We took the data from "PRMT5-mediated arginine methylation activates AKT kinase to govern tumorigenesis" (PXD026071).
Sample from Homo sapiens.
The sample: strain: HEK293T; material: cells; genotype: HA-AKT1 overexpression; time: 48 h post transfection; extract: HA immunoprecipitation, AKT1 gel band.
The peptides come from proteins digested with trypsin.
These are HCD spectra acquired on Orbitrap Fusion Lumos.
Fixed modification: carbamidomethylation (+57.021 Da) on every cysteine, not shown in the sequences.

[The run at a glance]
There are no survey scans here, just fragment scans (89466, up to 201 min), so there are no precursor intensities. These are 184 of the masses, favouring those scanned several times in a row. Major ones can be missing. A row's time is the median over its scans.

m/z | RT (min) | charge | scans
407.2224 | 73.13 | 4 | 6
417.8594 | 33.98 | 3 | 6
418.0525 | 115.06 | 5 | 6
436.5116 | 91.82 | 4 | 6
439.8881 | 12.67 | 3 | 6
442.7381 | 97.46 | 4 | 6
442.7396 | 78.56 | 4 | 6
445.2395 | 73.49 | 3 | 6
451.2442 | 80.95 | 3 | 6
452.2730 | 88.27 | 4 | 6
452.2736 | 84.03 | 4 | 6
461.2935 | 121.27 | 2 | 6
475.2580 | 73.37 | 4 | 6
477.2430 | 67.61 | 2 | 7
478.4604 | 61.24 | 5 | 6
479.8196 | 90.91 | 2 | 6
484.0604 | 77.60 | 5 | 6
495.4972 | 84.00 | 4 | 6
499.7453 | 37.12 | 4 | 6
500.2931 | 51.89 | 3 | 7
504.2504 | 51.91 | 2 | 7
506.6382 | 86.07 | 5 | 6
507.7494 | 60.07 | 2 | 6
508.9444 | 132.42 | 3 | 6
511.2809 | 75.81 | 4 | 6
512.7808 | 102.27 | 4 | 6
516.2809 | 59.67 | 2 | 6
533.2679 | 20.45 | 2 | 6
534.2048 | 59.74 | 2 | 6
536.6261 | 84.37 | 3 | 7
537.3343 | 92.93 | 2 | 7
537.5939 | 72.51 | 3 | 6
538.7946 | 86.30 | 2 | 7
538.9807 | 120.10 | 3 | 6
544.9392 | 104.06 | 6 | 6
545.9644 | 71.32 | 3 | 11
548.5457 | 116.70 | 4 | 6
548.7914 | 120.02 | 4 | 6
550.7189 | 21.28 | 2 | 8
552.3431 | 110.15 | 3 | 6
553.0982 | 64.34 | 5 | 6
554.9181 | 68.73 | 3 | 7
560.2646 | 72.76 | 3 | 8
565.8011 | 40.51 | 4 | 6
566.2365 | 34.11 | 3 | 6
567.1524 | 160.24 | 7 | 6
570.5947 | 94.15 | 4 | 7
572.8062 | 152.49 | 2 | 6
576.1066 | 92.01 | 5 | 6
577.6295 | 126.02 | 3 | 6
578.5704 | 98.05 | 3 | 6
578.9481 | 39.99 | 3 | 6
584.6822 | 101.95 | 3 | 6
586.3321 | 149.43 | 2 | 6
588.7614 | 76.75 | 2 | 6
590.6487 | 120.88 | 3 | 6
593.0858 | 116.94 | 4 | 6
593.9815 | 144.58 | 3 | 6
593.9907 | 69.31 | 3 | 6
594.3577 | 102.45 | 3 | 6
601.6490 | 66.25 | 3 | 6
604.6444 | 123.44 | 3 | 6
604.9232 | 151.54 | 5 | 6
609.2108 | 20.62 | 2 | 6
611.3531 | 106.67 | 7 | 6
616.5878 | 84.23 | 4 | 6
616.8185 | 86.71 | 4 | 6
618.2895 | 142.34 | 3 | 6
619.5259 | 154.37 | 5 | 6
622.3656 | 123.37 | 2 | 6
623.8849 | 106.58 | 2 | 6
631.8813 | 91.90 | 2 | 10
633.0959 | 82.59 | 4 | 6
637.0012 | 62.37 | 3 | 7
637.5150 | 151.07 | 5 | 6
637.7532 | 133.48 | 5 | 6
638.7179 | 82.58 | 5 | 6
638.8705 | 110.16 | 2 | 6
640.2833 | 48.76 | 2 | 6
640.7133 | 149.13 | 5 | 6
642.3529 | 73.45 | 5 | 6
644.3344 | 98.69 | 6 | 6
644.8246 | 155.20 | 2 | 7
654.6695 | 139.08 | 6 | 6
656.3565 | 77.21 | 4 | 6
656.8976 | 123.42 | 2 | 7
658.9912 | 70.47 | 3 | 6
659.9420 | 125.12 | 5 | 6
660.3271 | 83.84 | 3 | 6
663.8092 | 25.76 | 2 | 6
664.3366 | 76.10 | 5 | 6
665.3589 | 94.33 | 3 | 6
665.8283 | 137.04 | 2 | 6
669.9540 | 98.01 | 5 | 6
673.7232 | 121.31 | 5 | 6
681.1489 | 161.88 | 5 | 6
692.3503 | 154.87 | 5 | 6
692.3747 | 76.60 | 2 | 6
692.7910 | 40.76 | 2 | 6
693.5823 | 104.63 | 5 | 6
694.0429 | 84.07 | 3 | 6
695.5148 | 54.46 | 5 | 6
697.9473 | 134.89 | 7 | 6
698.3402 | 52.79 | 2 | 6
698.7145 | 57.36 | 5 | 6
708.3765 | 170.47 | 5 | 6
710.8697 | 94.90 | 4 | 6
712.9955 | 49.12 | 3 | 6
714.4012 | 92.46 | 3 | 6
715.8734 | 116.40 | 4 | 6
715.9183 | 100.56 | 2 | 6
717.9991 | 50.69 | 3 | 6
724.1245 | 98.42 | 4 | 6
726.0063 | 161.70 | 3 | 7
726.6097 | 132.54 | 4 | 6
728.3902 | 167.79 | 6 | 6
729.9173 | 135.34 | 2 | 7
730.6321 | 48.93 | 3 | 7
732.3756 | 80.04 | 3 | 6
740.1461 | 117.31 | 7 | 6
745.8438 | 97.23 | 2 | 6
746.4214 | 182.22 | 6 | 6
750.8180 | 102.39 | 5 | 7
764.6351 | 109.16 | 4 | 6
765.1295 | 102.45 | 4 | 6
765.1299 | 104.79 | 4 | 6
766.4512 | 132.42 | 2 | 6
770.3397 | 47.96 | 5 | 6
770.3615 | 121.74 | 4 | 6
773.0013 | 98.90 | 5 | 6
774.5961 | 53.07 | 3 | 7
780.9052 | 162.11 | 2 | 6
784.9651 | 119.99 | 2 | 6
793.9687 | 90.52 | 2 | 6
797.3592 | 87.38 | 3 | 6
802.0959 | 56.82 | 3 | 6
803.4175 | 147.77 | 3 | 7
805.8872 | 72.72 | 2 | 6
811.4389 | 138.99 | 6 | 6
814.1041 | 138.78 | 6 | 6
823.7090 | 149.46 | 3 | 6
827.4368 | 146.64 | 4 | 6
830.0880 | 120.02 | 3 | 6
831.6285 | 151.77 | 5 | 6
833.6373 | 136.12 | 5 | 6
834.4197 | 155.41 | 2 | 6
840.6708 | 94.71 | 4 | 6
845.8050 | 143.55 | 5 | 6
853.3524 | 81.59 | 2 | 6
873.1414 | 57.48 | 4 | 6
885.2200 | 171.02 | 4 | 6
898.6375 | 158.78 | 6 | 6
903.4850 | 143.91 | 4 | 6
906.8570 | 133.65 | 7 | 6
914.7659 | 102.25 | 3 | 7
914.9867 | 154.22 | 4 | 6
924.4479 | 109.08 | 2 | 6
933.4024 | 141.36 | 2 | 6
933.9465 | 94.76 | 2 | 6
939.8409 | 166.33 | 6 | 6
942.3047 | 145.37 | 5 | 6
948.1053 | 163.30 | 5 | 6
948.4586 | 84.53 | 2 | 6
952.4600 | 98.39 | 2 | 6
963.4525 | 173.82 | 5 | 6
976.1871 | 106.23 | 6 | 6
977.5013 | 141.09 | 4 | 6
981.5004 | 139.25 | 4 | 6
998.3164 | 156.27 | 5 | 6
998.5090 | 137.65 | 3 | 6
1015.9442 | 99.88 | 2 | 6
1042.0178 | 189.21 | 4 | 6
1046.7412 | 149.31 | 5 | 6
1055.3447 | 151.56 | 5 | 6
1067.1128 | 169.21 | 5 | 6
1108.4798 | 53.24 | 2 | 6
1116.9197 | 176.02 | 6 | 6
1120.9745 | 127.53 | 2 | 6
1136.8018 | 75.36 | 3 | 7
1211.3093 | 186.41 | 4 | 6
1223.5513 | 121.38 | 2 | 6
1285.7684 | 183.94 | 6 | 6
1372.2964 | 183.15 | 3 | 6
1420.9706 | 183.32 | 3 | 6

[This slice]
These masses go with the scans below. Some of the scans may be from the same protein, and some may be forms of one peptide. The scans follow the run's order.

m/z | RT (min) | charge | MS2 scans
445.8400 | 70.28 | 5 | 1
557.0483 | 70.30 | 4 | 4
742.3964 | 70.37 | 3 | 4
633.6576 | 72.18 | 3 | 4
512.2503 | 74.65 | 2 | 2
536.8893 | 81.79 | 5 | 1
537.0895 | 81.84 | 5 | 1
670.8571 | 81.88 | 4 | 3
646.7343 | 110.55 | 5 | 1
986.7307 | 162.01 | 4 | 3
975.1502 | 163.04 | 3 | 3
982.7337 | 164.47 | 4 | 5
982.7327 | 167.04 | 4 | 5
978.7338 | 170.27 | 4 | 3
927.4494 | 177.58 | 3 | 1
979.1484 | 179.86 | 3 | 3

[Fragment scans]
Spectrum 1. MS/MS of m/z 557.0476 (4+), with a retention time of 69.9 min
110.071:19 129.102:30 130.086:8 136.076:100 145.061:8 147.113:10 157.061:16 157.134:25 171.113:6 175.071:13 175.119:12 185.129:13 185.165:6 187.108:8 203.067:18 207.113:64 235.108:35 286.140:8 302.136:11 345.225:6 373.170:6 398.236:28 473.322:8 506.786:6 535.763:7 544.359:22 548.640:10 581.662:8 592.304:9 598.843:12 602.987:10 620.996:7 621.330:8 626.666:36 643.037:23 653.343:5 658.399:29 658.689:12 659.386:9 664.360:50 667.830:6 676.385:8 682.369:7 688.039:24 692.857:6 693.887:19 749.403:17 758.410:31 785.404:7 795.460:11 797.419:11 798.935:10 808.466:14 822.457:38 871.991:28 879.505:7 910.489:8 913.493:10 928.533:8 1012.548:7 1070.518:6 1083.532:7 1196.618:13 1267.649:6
Sequences that fit: {"YALAGRPLAELCDHNAKVAR": 0.99}
Marked peaks: 136.076 imm(Y) | 207.113 a2 | 664.360 y18³⁺ | 626.666 y17³⁺ | 235.108 b2 | 658.399 y6 | 398.236 y7²⁺ | 157.134 int. AL-CO | 688.039 y19³⁺ | 544.359 y5 | 110.071 imm(H) | 185.129 int. AL | 175.119 y1 | 795.460 y7 | 797.419 y14²⁺ | 602.987 y16³⁺ | 592.304 y10²⁺ | 473.322 y4 | 910.489 y8 | 535.763 y9²⁺ | 1070.518 y9 | 345.225 y3 | 171.113 int. VA

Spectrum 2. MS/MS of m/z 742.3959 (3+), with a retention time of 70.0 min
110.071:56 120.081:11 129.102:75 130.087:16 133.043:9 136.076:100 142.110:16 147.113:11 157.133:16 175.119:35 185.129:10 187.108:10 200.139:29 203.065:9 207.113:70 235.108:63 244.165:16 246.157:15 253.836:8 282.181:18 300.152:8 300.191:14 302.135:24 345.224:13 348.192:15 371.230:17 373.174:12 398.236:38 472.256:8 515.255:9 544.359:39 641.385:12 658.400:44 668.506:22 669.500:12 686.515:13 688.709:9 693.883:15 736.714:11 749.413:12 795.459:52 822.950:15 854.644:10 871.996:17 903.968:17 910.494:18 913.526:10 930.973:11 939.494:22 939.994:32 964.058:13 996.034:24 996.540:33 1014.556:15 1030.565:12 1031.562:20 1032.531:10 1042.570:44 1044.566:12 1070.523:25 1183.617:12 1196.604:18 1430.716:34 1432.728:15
Same neutral mass as scan 1, in a different charge state and at about the same time. Recurring here: that scan's y1, y3, y5, y6, y7, y7²⁺, y8 and y9.
Sequences that fit: {"YALAGRPLAELCDHNAKVAR": 0.99}
Marked peaks: 136.076 imm(Y) | 207.113 a2 | 235.108 b2 | 110.071 imm(H) | 795.459 y7 | 658.400 y6 | 1042.570 b10 | 544.359 y5 | 398.236 y7²⁺ | 175.119 y1 | 1430.716 b13 | 996.540 y18²⁺ isotope | 939.994 y17²⁺ isotope | 200.139 int. AK | 1070.523 y9 | 996.034 y18²⁺ | 939.494 y17²⁺ | 1031.562 y19²⁺ | 910.494 y8 | 282.181 int. PLA | 903.968 y16²⁺ | 157.133 int. AL-CO | 348.192 b3 | 246.157 y2 | 345.224 y3 | 1183.617 y10 | 930.973 y17-NH3²⁺ | 736.714 parent-NH3³⁺ | 913.526 b9 | 185.129 int. AL | 133.043 imm(C(cam))

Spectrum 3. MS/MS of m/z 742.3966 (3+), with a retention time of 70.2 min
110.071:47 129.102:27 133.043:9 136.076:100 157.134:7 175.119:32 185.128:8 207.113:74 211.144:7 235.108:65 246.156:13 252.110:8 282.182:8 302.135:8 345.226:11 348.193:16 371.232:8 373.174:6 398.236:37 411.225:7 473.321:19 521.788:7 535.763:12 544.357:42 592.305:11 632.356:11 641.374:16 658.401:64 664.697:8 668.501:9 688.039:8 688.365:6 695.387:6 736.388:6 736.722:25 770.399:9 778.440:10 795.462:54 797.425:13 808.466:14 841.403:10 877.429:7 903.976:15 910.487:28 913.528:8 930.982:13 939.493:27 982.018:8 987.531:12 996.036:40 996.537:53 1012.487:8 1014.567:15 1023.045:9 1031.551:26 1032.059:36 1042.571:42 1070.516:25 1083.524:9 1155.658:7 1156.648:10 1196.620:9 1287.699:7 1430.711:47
Same precursor as scan 2 and at about the same time. Shared peaks include scan 2's y7, y7²⁺, y8, y9, y16²⁺, y17²⁺, y18²⁺ and y19²⁺.
Sequences that fit: {"YALAGRPLAELCDHNAKVAR": 0.99}
Marked peaks: 136.076 imm(Y) | 207.113 a2 | 235.108 b2 | 658.401 y6 | 795.462 y7 | 996.537 y18²⁺ isotope | 110.071 imm(H) | 1430.711 b13 | 1042.571 b10 | 544.357 y5 | 996.036 y18²⁺ | 398.236 y7²⁺ | 1032.059 y19²⁺ isotope | 175.119 y1 | 910.487 y8 | 939.493 y17²⁺ | 1031.551 y19²⁺ | 1070.516 y9 | 736.722 parent-NH3³⁺ | 473.321 y4 | 641.374 y6-NH3 | 348.193 b3 | 903.976 y16²⁺ | 246.156 y2 | 930.982 y17-NH3²⁺ | 535.763 y9²⁺ | 987.531 y18-NH3²⁺ | 632.356 b6 | 592.305 y10²⁺ | 345.226 y3 | 778.440 y7-NH3 | 841.403 b15²⁺ | 1023.045 y19-NH3²⁺ | 133.043 imm(C(cam)) | 282.182 int. PLA | 913.528 b9 | 688.039 y19³⁺ | 185.128 int. AL | 252.110 int. HN | 411.225 int. PLAE | 157.134 int. AL-CO | 521.788 b10²⁺ | 1155.658 b11 | 211.144 int. PL | 736.388 parent-H2O³⁺

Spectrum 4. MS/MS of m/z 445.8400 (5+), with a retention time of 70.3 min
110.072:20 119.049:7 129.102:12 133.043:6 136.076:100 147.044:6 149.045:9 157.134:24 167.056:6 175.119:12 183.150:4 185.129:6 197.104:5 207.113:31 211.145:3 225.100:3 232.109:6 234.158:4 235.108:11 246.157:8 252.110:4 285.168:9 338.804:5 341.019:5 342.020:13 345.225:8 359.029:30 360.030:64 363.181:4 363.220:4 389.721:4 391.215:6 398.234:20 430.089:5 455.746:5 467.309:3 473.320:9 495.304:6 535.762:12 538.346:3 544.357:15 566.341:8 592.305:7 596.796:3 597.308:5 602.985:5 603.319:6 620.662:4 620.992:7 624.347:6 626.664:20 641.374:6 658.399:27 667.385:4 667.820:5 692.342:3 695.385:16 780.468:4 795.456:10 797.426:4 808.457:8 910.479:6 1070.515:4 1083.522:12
The same neutral mass as scan 2, at another charge and at about the same time. Shared peaks include scan 2's y2, y3, y5, y6, y7, y7²⁺, y8 and y9.
Sequences that fit: {"YALAGRPLAELCDHNAKVAR": 0.99}
Marked peaks: 136.076 imm(Y) | 207.113 a2 | 658.399 y6 | 157.134 int. AL-CO | 398.234 y7²⁺ | 626.664 y17³⁺ | 110.072 imm(H) | 544.357 y5 | 535.762 y9²⁺ | 175.119 y1 | 235.108 b2 | 795.456 y7 | 473.320 y4 | 285.168 int. AGR | 246.157 y2 | 345.225 y3 | 592.305 y10²⁺ | 910.479 y8 | 133.043 imm(C(cam)) | 603.319 y16³⁺ isotope | 641.374 y6-NH3 | 185.129 int. AL | 455.746 y8²⁺ | 602.985 y16³⁺ | 1070.515 y9 | 389.721 y7-NH3²⁺ | 252.110 int. HN | 183.150 int. PL-CO | 211.145 int. PL | 692.342 y12²⁺

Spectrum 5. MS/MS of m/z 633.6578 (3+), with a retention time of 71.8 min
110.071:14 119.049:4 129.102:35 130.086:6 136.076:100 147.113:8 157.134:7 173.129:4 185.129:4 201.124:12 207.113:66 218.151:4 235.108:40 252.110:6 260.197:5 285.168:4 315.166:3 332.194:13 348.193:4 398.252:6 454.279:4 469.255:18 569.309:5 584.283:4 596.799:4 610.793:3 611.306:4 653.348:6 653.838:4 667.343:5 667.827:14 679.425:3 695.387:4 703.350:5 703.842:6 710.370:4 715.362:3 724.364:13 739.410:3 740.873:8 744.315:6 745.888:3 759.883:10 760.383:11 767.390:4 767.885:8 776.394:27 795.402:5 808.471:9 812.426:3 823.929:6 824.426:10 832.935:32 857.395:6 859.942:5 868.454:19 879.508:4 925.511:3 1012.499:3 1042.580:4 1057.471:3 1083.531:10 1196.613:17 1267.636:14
Relative to scan 1, the neutral mass is about 326.21 Da lighter. Shared peaks include scan 1's b2. Moved by the same mass: that scan's y4 to 147.113 (y1 here), y5 to 218.151 (y2 here), y6 to 332.194 (y3 here), y7 to 469.255 (y4 here), y8 to 584.283 (y5 here).
Sequences that fit: {"YALAGRPLAELCDHNAK": 0.99}
Marked peaks: 136.076 imm(Y) | 207.113 a2 | 235.108 b2 | 129.102 y1-H2O | 832.935 y15²⁺ | 776.394 y14²⁺ | 868.454 y16²⁺ | 469.255 y4 | 110.071 imm(H) | 332.194 y3 | 201.124 y2-NH3 | 824.426 y15-NH3²⁺ | 740.873 y13²⁺ | 147.113 y1 | 767.885 y14-NH3²⁺ | 157.134 int. AL-CO | 252.110 int. HN | 744.315 y6 | 857.395 y7 | 703.842 y12-NH3²⁺ | 398.252 int. LAGR | 823.929 y15-H2O²⁺ | 130.086 y1-NH3 | 703.350 y12-H2O²⁺ | 859.942 y16-NH3²⁺ | 1042.580 b10 | 185.129 int. AL | 584.283 y5 | 767.390 y14-H2O²⁺ | 285.168 int. AGR | 348.193 b3 | 218.151 y2 | 315.166 y3-NH3 | 1057.471 y9

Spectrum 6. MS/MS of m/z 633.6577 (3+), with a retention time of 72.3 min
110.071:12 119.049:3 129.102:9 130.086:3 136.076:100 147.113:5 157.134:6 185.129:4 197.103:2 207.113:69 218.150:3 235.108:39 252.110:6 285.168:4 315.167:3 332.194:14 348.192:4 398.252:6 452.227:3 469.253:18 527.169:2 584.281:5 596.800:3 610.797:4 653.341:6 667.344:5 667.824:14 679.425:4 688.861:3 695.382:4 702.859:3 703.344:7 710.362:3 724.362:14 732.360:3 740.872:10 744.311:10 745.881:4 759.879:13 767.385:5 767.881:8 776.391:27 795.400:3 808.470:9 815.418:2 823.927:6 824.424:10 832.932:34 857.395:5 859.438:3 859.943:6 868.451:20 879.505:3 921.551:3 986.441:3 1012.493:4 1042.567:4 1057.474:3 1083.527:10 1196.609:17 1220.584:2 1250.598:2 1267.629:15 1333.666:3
The same precursor as scan 5. The peaks in common include scan 5's y5, y6, y7, y9, y13²⁺, y14²⁺, y15²⁺ and y16²⁺.
Sequences that fit: {"YALAGRPLAELCDHNAK": 0.99}
Marked peaks: 136.076 imm(Y) | 207.113 a2 | 235.108 b2 | 832.932 y15²⁺ | 776.391 y14²⁺ | 868.451 y16²⁺ | 469.253 y4 | 332.194 y3 | 110.071 imm(H) | 740.872 y13²⁺ | 824.424 y15-NH3²⁺ | 744.311 y6 | 129.102 y1-H2O | 767.881 y14-NH3²⁺ | 859.943 y16-NH3²⁺ | 823.927 y15-H2O²⁺ | 398.252 int. LAGR | 157.134 int. AL-CO | 252.110 int. HN | 857.395 y7 | 767.385 y14-H2O²⁺ | 147.113 y1 | 584.281 y5 | 1042.567 b10 | 285.168 int. AGR | 348.192 b3 | 185.129 int. AL | 315.167 y3-NH3 | 452.227 y4-NH3 | 859.438 y16-H2O²⁺ | 732.360 y13-NH3²⁺ | 218.150 y2 | 986.441 y8 | 130.086 y1-NH3 | 1057.474 y9 | 527.169 int. CDHN

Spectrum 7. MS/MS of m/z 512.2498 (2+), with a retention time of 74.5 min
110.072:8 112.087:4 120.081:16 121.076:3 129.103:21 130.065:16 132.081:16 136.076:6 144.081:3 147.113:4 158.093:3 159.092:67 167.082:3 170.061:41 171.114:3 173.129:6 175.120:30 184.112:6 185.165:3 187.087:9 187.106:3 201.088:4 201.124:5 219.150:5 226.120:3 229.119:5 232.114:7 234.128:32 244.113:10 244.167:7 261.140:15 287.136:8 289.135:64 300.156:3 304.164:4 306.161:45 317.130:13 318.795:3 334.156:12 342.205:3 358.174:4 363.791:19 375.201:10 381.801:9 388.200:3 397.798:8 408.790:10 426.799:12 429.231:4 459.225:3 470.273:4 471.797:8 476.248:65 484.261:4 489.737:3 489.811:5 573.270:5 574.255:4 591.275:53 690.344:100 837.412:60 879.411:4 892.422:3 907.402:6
Sequences that fit: {"WFVDTAER": 0.99}
Marked peaks: 690.344 y6 | 159.092 imm(W) | 476.248 y4 | 837.412 y7 | 591.275 y5 | 306.161 a2 | 175.120 y1 | 120.081 imm(F) | 334.156 b2 | 375.201 y3 | 287.136 y2-NH3 | 573.270 y5-H2O | 304.164 y2 | 112.087 imm(R-NH3) | 201.088 int. AE | 358.174 y3-NH3 | 459.225 y4-NH3 | 158.093 y1-NH3

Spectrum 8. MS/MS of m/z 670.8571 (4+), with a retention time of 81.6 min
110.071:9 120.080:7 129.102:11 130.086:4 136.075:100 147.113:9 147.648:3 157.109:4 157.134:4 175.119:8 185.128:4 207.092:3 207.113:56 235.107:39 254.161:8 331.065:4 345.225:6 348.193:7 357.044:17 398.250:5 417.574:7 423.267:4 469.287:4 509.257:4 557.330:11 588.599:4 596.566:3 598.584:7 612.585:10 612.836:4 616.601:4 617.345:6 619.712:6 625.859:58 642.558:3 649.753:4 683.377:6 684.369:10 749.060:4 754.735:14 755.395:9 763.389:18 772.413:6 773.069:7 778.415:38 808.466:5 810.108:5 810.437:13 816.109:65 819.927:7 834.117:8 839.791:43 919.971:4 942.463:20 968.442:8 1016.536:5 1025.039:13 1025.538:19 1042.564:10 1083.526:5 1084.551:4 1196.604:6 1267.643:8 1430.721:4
Against scan 3, this peptide measures about 455.23 Da heavier. Recurring here: that scan's b2, b3, b10, b13 and y1. Moved by the same mass, divided by the ion's charge: scan 3's y7²⁺ to 625.859 (y11²⁺ here), y9²⁺ to 763.389 (y13²⁺ here), y10²⁺ to 819.927 (y14²⁺ here), y19³⁺ to 839.791 (y23³⁺ here).
Sequences that fit: {"YALAGRPLAELCDHNAKVARELGR": 0.99}
Marked peaks: 136.075 imm(Y) | 816.109 y22³⁺ | 625.859 y11²⁺ | 207.113 a2 | 839.791 y23³⁺ | 235.107 b2 | 778.415 y21³⁺ | 1025.538 b10-NH3 | 763.389 y13²⁺ | 754.735 y20³⁺ | 1025.039 y18²⁺ | 557.330 y10²⁺ | 1042.564 b10 | 110.071 imm(H) | 175.119 y1 | 254.161 int. RP | 417.574 y11³⁺ | 819.927 y14²⁺ | 348.193 b3 | 617.345 y11-NH3²⁺ | 683.377 y12²⁺ | 345.225 y3 | 1016.536 y18-NH3²⁺ | 398.250 int. LAGR | 157.134 int. AL-CO | 1430.721 b13 | 185.128 int. AL | 509.257 y13³⁺ | 919.971 y16²⁺ | 157.109 y1-H2O

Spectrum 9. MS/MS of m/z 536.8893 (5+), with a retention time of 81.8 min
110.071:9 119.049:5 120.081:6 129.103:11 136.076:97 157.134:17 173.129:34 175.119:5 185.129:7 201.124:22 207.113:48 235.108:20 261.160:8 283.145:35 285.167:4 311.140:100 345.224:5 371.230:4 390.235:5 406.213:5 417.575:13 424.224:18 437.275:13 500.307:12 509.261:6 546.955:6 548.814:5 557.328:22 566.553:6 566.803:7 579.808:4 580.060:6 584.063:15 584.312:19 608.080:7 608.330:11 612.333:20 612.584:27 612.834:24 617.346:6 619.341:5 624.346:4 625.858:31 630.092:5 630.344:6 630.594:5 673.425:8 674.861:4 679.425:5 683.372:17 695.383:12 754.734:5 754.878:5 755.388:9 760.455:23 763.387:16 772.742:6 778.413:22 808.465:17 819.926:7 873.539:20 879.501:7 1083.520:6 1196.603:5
Same neutral mass as scan 8, at another charge and at about the same time. Recurring here: that scan's y11²⁺, y11³⁺, y12²⁺, y13²⁺, y13³⁺, y14²⁺, y20³⁺ and y21³⁺.
Sequences that fit: {"YALAGRPLAELCDHNAKVARELGR": 0.90}
Marked peaks: 136.076 imm(Y) | 207.113 a2 | 625.858 y11²⁺ | 557.328 y10²⁺ | 778.413 y21³⁺ | 235.108 b2 | 683.372 y12²⁺ | 763.387 y13²⁺ | 417.575 y11³⁺ | 500.307 y9²⁺ | 110.071 imm(H) | 819.926 y14²⁺ | 617.346 y11-NH3²⁺ | 546.955 y14³⁺ | 509.261 y13³⁺ | 754.734 y20³⁺ | 548.814 y10-NH3²⁺ | 345.224 y3 | 754.878 y13-NH3²⁺ | 175.119 y1 | 674.861 y12-NH3²⁺ | 285.167 int. AGR

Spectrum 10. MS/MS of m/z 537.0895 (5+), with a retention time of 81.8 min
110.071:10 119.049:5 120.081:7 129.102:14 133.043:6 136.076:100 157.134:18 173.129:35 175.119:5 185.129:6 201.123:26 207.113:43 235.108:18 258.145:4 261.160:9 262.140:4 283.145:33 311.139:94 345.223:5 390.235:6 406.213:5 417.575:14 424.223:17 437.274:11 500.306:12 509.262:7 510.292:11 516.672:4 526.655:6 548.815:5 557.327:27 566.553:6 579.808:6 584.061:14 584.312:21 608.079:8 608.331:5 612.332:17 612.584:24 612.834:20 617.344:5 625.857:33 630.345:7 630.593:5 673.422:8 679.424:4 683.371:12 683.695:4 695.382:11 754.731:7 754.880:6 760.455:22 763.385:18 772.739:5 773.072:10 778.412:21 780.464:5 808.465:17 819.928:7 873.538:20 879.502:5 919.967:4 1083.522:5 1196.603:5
Sequences that fit: {"YALAGRPLAELCDHNAKVARELGR via the M+1 peak": 0.99}
Marked peaks: 136.076 imm(Y) | 207.113 a2 | 625.857 y11²⁺ | 557.327 y10²⁺ | 778.412 y21³⁺ | 763.385 y13²⁺ | 235.108 b2 | 417.575 y11³⁺ | 683.371 y12²⁺ | 500.306 y9²⁺ | 110.071 imm(H) | 509.262 y13³⁺ | 754.731 y20³⁺ | 819.928 y14²⁺ | 754.880 y13-NH3²⁺ | 133.043 imm(C(cam)) | 175.119 y1 | 345.223 y3 | 617.344 y11-NH3²⁺ | 548.815 y10-NH3²⁺ | 919.967 y16²⁺ | 683.695 y18³⁺

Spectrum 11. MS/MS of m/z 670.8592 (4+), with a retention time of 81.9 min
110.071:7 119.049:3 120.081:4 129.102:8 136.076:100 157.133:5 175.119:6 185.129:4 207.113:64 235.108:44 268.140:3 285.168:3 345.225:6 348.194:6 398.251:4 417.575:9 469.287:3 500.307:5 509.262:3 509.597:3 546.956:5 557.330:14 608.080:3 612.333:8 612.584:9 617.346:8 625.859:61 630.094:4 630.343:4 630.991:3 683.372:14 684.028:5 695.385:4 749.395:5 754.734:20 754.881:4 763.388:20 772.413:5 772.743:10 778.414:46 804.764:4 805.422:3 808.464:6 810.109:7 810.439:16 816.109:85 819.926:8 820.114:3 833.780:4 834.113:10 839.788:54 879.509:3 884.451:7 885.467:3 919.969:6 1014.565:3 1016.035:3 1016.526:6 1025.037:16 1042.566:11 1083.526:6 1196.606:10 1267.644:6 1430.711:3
The same neutral mass as scan 9, at another charge and at about the same time. Shared peaks include scan 9's y11³⁺, y12²⁺, y13²⁺, y13³⁺, y14²⁺, y14³⁺, y20³⁺ and y21³⁺.
Sequences that fit: {"YALAGRPLAELCDHNAKVARELGR": 0.99}
Marked peaks: 136.076 imm(Y) | 816.109 y22³⁺ | 207.113 a2 | 625.859 y11²⁺ | 839.788 y23³⁺ | 778.414 y21³⁺ | 235.108 b2 | 754.734 y20³⁺ | 763.388 y13²⁺ | 1025.037 y18²⁺ | 683.372 y12²⁺ | 557.330 y10²⁺ | 1042.566 b10 | 612.584 y22⁴⁺ isotope | 417.575 y11³⁺ | 612.333 y22⁴⁺ | 819.926 y14²⁺ | 617.346 y11-NH3²⁺ | 110.071 imm(H) | 884.451 y15²⁺ | 348.194 b3 | 919.969 y16²⁺ | 1016.526 y18-NH3²⁺ | 345.225 y3 | 175.119 y1 | 500.307 y9²⁺ | 157.133 int. AL-CO | 546.956 y14³⁺ | 630.094 y23⁴⁺ | 630.343 y23⁴⁺ isotope | 754.881 y13-NH3²⁺ | 398.251 int. LAGR | 185.129 int. AL | 1430.711 b13 | 509.597 y13³⁺ isotope | 509.262 y13³⁺ | 285.168 int. AGR | 1016.035 y18-H2O²⁺

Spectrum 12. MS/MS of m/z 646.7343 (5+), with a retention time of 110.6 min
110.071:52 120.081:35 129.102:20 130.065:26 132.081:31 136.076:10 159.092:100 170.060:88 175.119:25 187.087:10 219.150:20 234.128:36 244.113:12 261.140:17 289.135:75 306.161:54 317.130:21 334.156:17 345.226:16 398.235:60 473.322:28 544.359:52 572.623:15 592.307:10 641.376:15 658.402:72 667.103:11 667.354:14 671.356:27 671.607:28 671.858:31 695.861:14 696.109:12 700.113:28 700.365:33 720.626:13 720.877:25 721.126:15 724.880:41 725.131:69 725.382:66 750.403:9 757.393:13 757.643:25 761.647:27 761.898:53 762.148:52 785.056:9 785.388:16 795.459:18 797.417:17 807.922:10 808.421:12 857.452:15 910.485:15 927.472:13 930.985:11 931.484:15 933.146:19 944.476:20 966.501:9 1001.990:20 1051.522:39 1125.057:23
Against scan 3, the neutral mass is about 1004.47 Da heavier. Recurring here: that scan's y3, y4, y5, y6, y7, y7²⁺, y8 and y10²⁺.
Sequences that fit: {"WFVDTAERYALAGRPLAELCDHNAKVAR": 0.90}
Marked peaks: 159.092 imm(W) | 658.402 y6 | 398.235 y7²⁺ | 306.161 a2 | 110.071 imm(H) | 544.359 y5 | 120.081 imm(F) | 473.322 y4 | 175.119 y1 | 933.146 y25³⁺ | 795.459 y7 | 334.156 b2 | 797.417 y14²⁺ | 345.226 y3 | 641.376 y6-NH3 | 910.485 y8 | 931.484 y17-NH3²⁺ isotope | 930.985 y17-NH3²⁺ | 136.076 imm(Y) | 592.307 y10²⁺

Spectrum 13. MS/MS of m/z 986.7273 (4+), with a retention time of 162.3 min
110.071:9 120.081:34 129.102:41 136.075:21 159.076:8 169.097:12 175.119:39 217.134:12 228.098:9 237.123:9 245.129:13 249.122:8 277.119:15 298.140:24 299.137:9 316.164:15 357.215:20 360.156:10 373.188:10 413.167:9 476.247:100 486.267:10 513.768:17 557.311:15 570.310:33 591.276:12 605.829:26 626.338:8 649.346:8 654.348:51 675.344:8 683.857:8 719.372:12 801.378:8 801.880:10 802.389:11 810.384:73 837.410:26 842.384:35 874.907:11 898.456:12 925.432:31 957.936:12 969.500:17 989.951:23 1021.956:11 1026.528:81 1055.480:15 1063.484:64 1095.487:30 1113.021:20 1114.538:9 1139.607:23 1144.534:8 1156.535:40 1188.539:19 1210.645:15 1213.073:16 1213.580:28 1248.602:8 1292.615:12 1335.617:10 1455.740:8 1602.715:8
Compared with scan 7, the neutral mass is about 2920.40 Da heavier. Recurring here: that scan's y1, y4, y5 and y7.
Sequences that fit: {"KLDPAEPFAGLASSALSVFETEPGGGGM(+15.99)RW(+31.99)FVDTAER": 0.60, "KLDPAEPFAGLASSALSVFETEP(+15.99)GGGGMRW(+31.99)FVDTAER": 0.30}
The site of the modification is ambiguous.
Marked peaks (top candidate): 476.247 y4 | 1026.528 b10 | 810.384 y15-CH4SO²⁺ | 1063.484 y19-CH4SO²⁺ | 654.348 b6 | 1156.535 y21-CH4SO²⁺ | 175.119 y1 | 842.384 y15²⁺ | 120.081 imm(F) | 570.310 b11²⁺ | 1095.487 y19²⁺ | 605.829 b12²⁺ | 837.410 y7 | 298.140 int. PAE | 1139.607 b11 | 989.951 y18-CH4SO²⁺ | 357.215 b3 | 1188.539 y21²⁺ | 513.768 b10²⁺ | 969.500 b9 | 277.119 int. FE | 557.311 int. PFAGLA | 1210.645 b12 | 316.164 int. PFA | 1055.480 y8 | 245.129 int. PF | 217.134 int. PF-CO | 719.372 b15-H2O²⁺ | 169.097 int. PA | 591.276 y5 | 1021.956 y18²⁺ | 373.188 int. PFAG | 413.167 int. DPAE | 1455.740 b15 | 159.076 int. AS | 249.122 int. FE-CO | 683.857 b14-H2O²⁺ | 649.346 b13²⁺

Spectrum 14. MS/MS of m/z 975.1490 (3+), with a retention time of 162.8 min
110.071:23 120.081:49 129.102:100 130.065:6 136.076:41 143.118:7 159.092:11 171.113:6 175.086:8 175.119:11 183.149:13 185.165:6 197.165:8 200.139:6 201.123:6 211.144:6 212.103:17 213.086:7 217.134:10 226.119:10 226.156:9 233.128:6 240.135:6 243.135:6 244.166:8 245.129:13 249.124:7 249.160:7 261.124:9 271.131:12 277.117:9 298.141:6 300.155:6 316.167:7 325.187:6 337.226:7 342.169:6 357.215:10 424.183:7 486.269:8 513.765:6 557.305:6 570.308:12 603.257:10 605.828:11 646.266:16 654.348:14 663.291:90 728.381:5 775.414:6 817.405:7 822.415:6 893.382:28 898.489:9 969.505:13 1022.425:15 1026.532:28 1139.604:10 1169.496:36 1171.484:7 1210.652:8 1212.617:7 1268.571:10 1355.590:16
Sequences that fit: {"KLDPAEPFAGLASSALSVFETEP(+15.99)GGGGM(+15.99)R": 0.70}
Marked peaks: 663.291 y7 | 120.081 imm(F) | 1169.496 y11 | 1026.532 b10 | 893.382 y9 | 646.266 y7-NH3 | 1355.590 y13 | 1022.425 y10 | 654.348 b6 | 245.129 int. PF | 969.505 b9 | 570.308 b11²⁺ | 605.828 b12²⁺ | 175.119 y1 | 1268.571 y12 | 1139.604 b11 | 217.134 int. PF-CO | 357.215 b3 | 277.117 int. FE | 486.269 int. PFAGL | 1210.652 b12 | 213.086 int. DP | 143.118 int. GL-CO | 316.167 int. PFA | 249.124 int. FE-CO | 201.123 int. LS | 513.765 b10²⁺ | 298.141 int. PAE | 171.113 int. GL | 728.381 b15²⁺

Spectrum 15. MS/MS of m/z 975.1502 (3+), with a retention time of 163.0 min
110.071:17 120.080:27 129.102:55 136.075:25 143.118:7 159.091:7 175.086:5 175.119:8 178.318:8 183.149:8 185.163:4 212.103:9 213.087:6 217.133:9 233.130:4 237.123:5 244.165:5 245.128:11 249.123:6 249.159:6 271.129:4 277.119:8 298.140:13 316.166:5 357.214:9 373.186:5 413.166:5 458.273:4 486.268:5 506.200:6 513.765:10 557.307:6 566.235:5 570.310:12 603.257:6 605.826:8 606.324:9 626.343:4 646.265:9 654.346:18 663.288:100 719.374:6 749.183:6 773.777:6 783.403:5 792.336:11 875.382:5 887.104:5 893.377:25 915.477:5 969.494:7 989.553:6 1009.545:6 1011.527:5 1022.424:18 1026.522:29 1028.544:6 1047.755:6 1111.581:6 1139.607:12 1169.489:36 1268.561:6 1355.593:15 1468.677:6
Sequences that fit: {"KLDPAEPFAGLASSALSVFETEPGGGGM(+31.99)R": 0.85}
Marked peaks: 663.288 y7 | 1169.489 y11 | 1026.522 b10 | 120.080 imm(F) | 893.377 y9 | 1022.424 y10 | 654.346 b6 | 1355.593 y13 | 298.140 int. PAE | 570.310 b11²⁺ | 1139.607 b11 | 792.336 y8 | 245.128 int. PF | 513.765 b10²⁺ | 646.265 y7-NH3 | 217.133 int. PF-CO | 212.103 int. PGG | 357.214 b3 | 606.324 b12²⁺ isotope | 605.826 b12²⁺ | 175.119 y1 | 277.119 int. FE | 969.494 b9 | 1268.561 y12 | 557.307 int. PFAGLA | 249.123 int. FE-CO | 1468.677 y14 | 213.087 int. DP | 719.374 b15-H2O²⁺ | 566.235 y6 | 486.268 int. PFAGL | 373.186 int. PFAG | 316.166 int. PFA | 413.166 int. DPAE

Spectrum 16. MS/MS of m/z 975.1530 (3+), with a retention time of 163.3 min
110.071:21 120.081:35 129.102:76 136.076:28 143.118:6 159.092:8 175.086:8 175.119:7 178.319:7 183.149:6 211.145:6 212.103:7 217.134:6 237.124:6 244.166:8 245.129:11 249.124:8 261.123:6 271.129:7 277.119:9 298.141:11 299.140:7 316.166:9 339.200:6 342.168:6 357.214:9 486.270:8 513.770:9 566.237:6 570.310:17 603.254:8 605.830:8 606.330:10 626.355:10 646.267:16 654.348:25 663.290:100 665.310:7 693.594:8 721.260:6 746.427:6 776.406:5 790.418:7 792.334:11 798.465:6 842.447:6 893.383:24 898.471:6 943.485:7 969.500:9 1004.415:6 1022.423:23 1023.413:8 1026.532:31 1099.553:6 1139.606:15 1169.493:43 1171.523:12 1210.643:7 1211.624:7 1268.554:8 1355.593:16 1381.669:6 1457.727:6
The same precursor as scan 15 and at about the same time. The peaks in common include that scan's y6, y7, y8, y9, y10, y11, y12 and y13.
Sequences that fit: {"KLDPAEPFAGLASSALSVFETEPGGGGM(+31.99)R": 0.85}
Marked peaks: 663.290 y7 | 1169.493 y11 | 120.081 imm(F) | 1026.532 b10 | 654.348 b6 | 893.383 y9 | 1022.423 y10 | 570.310 b11²⁺ | 646.267 y7-NH3 | 1355.593 y13 | 1139.606 b11 | 298.141 int. PAE | 792.334 y8 | 245.129 int. PF | 606.330 b12²⁺ isotope | 626.355 a6 | 357.214 b3 | 513.770 b10²⁺ | 969.500 b9 | 277.119 int. FE | 316.166 int. PFA | 486.270 int. PFAGL | 605.830 b12²⁺ | 1268.554 y12 | 249.124 int. FE-CO | 212.103 int. PGG | 1210.643 b12 | 175.119 y1 | 217.134 int. PF-CO | 1004.415 y10-H2O | 339.200 b3-H2O | 898.471 b8 | 566.237 y6 | 776.406 b16-NH3²⁺

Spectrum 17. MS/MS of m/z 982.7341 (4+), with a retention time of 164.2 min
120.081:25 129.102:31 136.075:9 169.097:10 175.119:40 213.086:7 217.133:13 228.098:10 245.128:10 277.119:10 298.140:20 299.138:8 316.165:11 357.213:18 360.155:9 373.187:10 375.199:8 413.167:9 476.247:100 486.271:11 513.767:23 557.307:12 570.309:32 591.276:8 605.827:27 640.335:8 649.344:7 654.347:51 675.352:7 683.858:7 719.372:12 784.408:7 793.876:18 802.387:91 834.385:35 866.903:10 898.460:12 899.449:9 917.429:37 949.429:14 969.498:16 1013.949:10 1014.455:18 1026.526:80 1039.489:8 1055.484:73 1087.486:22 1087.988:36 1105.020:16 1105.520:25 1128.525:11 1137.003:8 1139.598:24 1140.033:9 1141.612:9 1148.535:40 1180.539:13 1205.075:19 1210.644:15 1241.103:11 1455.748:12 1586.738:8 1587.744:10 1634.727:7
Sequences that fit: {"KLDPAEPFAGLASSALSVFETEPGGGGM(+15.99)RW(+15.99)FVDTAER": 0.45, "KLDPAEPFAGLASSALSVFETEP(+15.99)GGGGMRW(+15.99)FVDTAER": 0.20, "KLDPAEPFAGLASSALSVFETEP(+15.99)GGGGM(+15.99)RWFVDTAER": 0.05}
The site of the modification is ambiguous.
Marked peaks (top candidate): 476.247 y4 | 802.387 y15-CH4SO²⁺ | 1026.526 b10 | 1055.484 y19-CH4SO²⁺ | 654.347 b6 | 1148.535 y21-CH4SO²⁺ | 175.119 y1 | 917.429 y17-CH4SO²⁺ | 1087.988 y19²⁺ isotope | 834.385 y15²⁺ | 570.309 b11²⁺ | 605.827 b12²⁺ | 120.081 imm(F) | 513.767 b10²⁺ | 1087.486 y19²⁺ | 298.140 int. PAE | 357.213 b3 | 1014.455 y18²⁺ isotope | 969.498 b9 | 1210.644 b12 | 949.429 y17²⁺ | 217.133 int. PF-CO | 1180.539 y21²⁺ | 719.372 b15-H2O²⁺ | 898.460 b8 | 557.307 int. PFAGLA | 1455.748 b15 | 316.165 int. PFA | 486.271 int. PFAGL | 373.187 int. PFAG | 277.119 int. FE | 245.128 int. PF | 169.097 int. PA | 1013.949 y18²⁺ | 413.167 int. DPAE | 375.199 y3 | 1039.489 y8 | 640.335 b13-H2O²⁺ | 591.276 y5 | 213.086 int. DP | 683.858 b14-H2O²⁺ | 649.344 b13²⁺

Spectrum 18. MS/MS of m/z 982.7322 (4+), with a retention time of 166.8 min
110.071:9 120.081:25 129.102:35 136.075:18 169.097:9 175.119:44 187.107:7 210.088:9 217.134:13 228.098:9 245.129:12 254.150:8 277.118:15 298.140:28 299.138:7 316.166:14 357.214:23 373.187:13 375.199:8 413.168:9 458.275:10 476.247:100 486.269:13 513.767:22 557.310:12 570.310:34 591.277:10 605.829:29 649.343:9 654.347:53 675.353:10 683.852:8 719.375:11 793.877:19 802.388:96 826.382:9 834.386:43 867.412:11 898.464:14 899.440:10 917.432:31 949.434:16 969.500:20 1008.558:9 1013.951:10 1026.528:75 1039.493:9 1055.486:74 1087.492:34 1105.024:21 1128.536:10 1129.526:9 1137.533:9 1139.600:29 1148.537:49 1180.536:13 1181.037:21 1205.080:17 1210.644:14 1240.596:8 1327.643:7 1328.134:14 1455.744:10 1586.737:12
Relative to scan 16, this peptide measures about 1004.46 Da heavier. Recurring here: that scan's b9, b10, b10²⁺, b11, b11²⁺, b12, b12²⁺ and y1.
Sequences that fit: {"KLDPAEPFAGLASSALSVFETEPGGGGMRW(+31.99)FVDTAER": 0.75, "KLDPAEPFAGLASSALSVFETEPGGGGM(+31.99)RWFVDTAER": 0.10}
The site of the modification is ambiguous.
Marked peaks (top candidate): 476.247 y4 | 1026.528 b10 | 1055.486 y8 | 654.347 b6 | 175.119 y1 | 834.386 y15²⁺ | 1087.492 y19²⁺ | 570.310 b11²⁺ | 1139.600 b11 | 605.829 b12²⁺ | 298.140 int. PAE | 120.081 imm(F) | 357.214 b3 | 513.767 b10²⁺ | 1181.037 y21²⁺ isotope | 969.500 b9 | 949.434 y17²⁺ | 277.118 int. FE | 1210.644 b12 | 316.166 int. PFA | 898.464 b8 | 217.134 int. PF-CO | 373.187 int. PFAG | 1180.536 y21²⁺ | 486.269 int. PFAGL | 245.129 int. PF | 557.310 int. PFAGLA | 719.375 b15-H2O²⁺ | 1455.744 b15 | 1013.951 y18²⁺ | 591.277 y5 | 169.097 int. PA | 413.168 int. DPAE | 649.343 b13²⁺ | 375.199 y3 | 683.852 b14-H2O²⁺ | 254.150 b5-H2O²⁺ | 187.107 int. SV

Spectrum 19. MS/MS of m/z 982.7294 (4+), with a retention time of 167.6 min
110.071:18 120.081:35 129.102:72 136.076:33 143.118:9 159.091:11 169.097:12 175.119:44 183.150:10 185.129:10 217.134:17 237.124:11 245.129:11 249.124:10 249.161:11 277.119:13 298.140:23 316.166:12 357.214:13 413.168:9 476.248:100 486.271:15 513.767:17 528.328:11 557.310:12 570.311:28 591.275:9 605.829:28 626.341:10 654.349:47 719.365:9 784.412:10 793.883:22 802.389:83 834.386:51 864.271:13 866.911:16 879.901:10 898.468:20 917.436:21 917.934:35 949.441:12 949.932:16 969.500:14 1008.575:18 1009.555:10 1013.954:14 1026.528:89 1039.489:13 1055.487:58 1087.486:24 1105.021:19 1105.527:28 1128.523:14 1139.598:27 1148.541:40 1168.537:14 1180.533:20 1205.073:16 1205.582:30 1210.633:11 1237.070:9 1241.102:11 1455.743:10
Sequences that fit: {"KLDPAEPFAGLASSALSVFETEPGGGGMRW(+31.99)FVDTAER": 0.35}
Marked peaks: 476.248 y4 | 1026.528 b10 | 1055.487 y8 | 834.386 y15²⁺ | 654.349 b6 | 175.119 y1 | 120.081 imm(F) | 605.829 b12²⁺ | 570.311 b11²⁺ | 1087.486 y19²⁺ | 298.140 int. PAE | 1180.533 y21²⁺ | 898.468 b8 | 513.767 b10²⁺ | 217.134 int. PF-CO | 486.271 int. PFAGL | 969.500 b9 | 1013.954 y18²⁺ | 357.214 b3 | 277.119 int. FE | 557.310 int. PFAGLA | 169.097 int. PA | 949.441 y17²⁺ | 316.166 int. PFA | 159.091 imm(W) | 245.129 int. PF | 185.129 int. LA | 249.124 int. FE-CO | 1455.743 b15 | 1237.070 y22²⁺ | 719.365 b15-H2O²⁺ | 413.168 int. DPAE | 591.275 y5

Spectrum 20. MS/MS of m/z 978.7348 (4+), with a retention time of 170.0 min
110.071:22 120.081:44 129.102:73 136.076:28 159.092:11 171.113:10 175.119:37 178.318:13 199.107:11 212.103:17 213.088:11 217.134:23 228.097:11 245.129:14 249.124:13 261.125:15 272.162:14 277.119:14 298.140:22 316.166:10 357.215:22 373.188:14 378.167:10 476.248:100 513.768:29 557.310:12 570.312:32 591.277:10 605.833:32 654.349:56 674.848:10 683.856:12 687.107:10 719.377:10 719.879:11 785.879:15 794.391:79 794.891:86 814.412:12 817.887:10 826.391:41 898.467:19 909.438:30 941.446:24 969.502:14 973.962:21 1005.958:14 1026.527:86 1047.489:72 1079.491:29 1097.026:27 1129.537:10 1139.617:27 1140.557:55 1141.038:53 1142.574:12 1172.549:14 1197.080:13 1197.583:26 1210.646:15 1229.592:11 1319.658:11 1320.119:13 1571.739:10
Compared with scan 7, the neutral mass is about 2888.43 Da heavier. Shared peaks include that scan's y1, y4 and y5.
Sequences that fit: {"KLDPAEPFAGLASSALSVFETEPGGGGM(+15.99)RWFVDTAER": 0.85}
Marked peaks: 476.248 y4 | 1026.527 b10 | 794.891 y15-CH4SO²⁺ isotope | 794.391 y15-CH4SO²⁺ | 1047.489 y19-CH4SO²⁺ | 654.349 b6 | 120.081 imm(F) | 826.391 y15²⁺ | 175.119 y1 | 570.312 b11²⁺ | 605.833 b12²⁺ | 909.438 y17-CH4SO²⁺ | 513.768 b10²⁺ | 1079.491 y19²⁺ | 1139.617 b11 | 941.446 y17²⁺ | 217.134 int. PF-CO | 357.215 b3 | 298.140 int. PAE | 973.962 y18-CH4SO²⁺ | 898.467 b8 | 212.103 int. PGG | 1210.646 b12 | 245.129 int. PF | 1172.549 y21²⁺ | 277.119 int. FE | 272.162 int. LAS | 373.188 int. PFAG | 969.502 b9 | 1005.958 y18²⁺ | 249.124 int. FE-CO | 557.310 int. PFAGLA | 683.856 b14-H2O²⁺ | 159.092 imm(W) | 213.088 int. DP | 719.879 b15-H2O²⁺ isotope | 1319.658 y11-CH4SO | 591.277 y5 | 171.113 int. GL | 719.377 b15-H2O²⁺ | 378.167 int. FET | 316.166 int. PFA | 817.887 y15-NH3²⁺

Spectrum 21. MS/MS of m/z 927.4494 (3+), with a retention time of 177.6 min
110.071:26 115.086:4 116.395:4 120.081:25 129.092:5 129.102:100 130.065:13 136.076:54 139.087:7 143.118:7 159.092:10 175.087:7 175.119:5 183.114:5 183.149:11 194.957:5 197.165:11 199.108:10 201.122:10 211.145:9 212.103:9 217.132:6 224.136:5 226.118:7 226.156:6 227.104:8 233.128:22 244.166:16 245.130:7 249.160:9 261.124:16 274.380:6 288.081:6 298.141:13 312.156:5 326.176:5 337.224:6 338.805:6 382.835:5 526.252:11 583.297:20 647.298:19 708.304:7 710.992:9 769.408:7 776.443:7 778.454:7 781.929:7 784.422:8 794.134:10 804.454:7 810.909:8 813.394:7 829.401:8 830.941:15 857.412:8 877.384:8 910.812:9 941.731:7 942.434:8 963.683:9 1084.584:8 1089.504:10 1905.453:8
Sequences that fit: {"LDPAEPFAGLASSALSVFETEPGGGGM(+15.99)R via the M+1 peak": 0.40, "LDPAEPFAGLASSALSVFETEP(+15.99)GGGGMR via the M+1 peak": 0.15}
The site of the modification is ambiguous.
Marked peaks (top candidate): 120.081 imm(F) | 583.297 y7-CH4SO | 647.298 y7 | 526.252 b5 | 201.122 a2 | 1089.504 y11-CH4SO | 877.384 y9 | 942.434 y10-CH4SO | 326.176 b3 | 175.119 y1

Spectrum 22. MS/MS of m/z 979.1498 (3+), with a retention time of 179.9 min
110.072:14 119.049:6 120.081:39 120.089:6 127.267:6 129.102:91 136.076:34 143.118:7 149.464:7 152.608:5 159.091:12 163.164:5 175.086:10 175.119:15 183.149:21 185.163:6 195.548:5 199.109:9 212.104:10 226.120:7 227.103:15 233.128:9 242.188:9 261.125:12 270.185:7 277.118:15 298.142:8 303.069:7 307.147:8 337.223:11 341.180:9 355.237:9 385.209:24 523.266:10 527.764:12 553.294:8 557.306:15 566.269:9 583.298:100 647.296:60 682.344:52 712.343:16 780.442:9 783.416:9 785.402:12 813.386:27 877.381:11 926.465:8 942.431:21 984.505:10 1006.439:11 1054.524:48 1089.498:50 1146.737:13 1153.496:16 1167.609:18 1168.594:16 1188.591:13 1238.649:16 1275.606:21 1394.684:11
Sequences that fit: {"K(+27.99)LDPAEPFAGLASSALSVFETEPGGGGM(+15.99)R": 0.20, "(+27.99)-KLDPAEPFAGLASSALSVFETEPGGGGM(+15.99)R": 0.05}
The site of the modification is ambiguous.
Marked peaks (top candidate): 583.298 y7-CH4SO | 129.102 a1 | 647.296 y7 | 682.344 b6 | 1089.498 y11-CH4SO | 1054.524 b10 | 120.081 imm(F) | 813.386 y9-CH4SO | 385.209 b3 | 942.431 y10-CH4SO | 1275.606 y13-CH4SO | 1167.609 b11 | 1153.496 y11 | 712.343 y8-CH4SO | 1238.649 b12 | 227.103 int. EP | 277.118 int. FE | 557.306 int. PFAGLA | 175.119 y1 | 527.764 b10²⁺ | 877.381 y9 | 1006.439 y10 | 212.104 int. PGG | 242.188 a2 | 199.109 int. EP-CO | 298.142 int. PAE | 926.465 b8 | 553.294 b5 | 270.185 b2

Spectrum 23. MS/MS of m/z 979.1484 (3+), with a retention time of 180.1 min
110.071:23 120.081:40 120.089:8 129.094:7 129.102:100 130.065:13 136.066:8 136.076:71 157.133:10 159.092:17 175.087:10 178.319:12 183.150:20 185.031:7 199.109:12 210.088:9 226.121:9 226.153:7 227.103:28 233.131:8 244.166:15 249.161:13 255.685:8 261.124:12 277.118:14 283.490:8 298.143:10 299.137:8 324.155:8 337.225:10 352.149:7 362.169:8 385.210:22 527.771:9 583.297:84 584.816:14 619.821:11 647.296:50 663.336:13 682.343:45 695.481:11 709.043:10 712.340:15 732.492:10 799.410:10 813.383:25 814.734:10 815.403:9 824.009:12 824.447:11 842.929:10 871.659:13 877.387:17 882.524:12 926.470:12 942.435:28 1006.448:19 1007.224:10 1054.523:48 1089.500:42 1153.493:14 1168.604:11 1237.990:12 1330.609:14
Sequences that fit: {"K(+27.99)LDPAEPFAGLASSALSVFETEPGGGGM(+15.99)R": 0.30}
Marked peaks: 129.102 a1 | 583.297 y7-CH4SO | 647.296 y7 | 1054.523 b10 | 682.343 b6 | 1089.500 y11-CH4SO | 120.081 imm(F) | 942.435 y10-CH4SO | 813.383 y9-CH4SO | 385.210 b3 | 877.387 y9 | 712.340 y8-CH4SO | 1153.493 y11 | 663.336 b13²⁺ | 926.470 b8 | 619.821 b12²⁺ | 298.143 int. PAE | 210.088 y4-NH3²⁺ | 527.771 b10²⁺ | 324.155 y7²⁺

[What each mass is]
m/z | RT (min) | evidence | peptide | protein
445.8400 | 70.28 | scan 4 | YALAGRPLAELCDHNAKVAR | WDR24
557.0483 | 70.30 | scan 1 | YALAGRPLAELCDHNAKVAR | WDR24
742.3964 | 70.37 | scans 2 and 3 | YALAGRPLAELCDHNAKVAR | WDR24
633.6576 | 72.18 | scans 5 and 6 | YALAGRPLAELCDHNAK | WDR24
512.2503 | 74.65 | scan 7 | WFVDTAER | WDR24
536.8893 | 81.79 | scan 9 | YALAGRPLAELCDHNAKVARELGR | WDR24
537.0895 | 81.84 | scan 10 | YALAGRPLAELCDHNAKVARELGR via the M+1 peak | WDR24
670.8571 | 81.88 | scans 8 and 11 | YALAGRPLAELCDHNAKVARELGR | WDR24
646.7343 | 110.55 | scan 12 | WFVDTAERYALAGRPLAELCDHNAKVAR | WDR24
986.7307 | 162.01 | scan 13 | KLDPAEPFAGLASSALSVFETEPGGGGM(+15.99)RW(+31.99)FVDTAER (site uncertain) | WDR24
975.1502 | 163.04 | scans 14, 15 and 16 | KLDPAEPFAGLASSALSVFETEPGGGGM(+31.99)R | WDR24
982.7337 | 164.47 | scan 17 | KLDPAEPFAGLASSALSVFETEPGGGGM(+15.99)RW(+15.99)FVDTAER (only a guess) | WDR24, if the peptide is right
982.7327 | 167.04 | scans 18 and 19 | KLDPAEPFAGLASSALSVFETEPGGGGMRW(+31.99)FVDTAER (site uncertain) | WDR24
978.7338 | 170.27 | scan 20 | KLDPAEPFAGLASSALSVFETEPGGGGM(+15.99)RWFVDTAER | WDR24
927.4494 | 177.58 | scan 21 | LDPAEPFAGLASSALSVFETEPGGGGM(+15.99)R via the M+1 peak (only a guess) | WDR24, if the peptide is right
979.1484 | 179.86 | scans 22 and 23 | K(+27.99)LDPAEPFAGLASSALSVFETEPGGGGM(+15.99)R (only a guess) | WDR24, if the peptide is right

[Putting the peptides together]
- Scans 1, 2, 3, 4, 5, 6, 7, 8, 9, 10, 11, 12, 13, 15, 16, 18 and 20: 7 peptides of GATOR2 complex protein WDR24 (WDR24, Q96S15). These scans cover residues 382-442 of its 790 residues. Scans 14, 17, 19, 21, 22 and 23 may belong here too.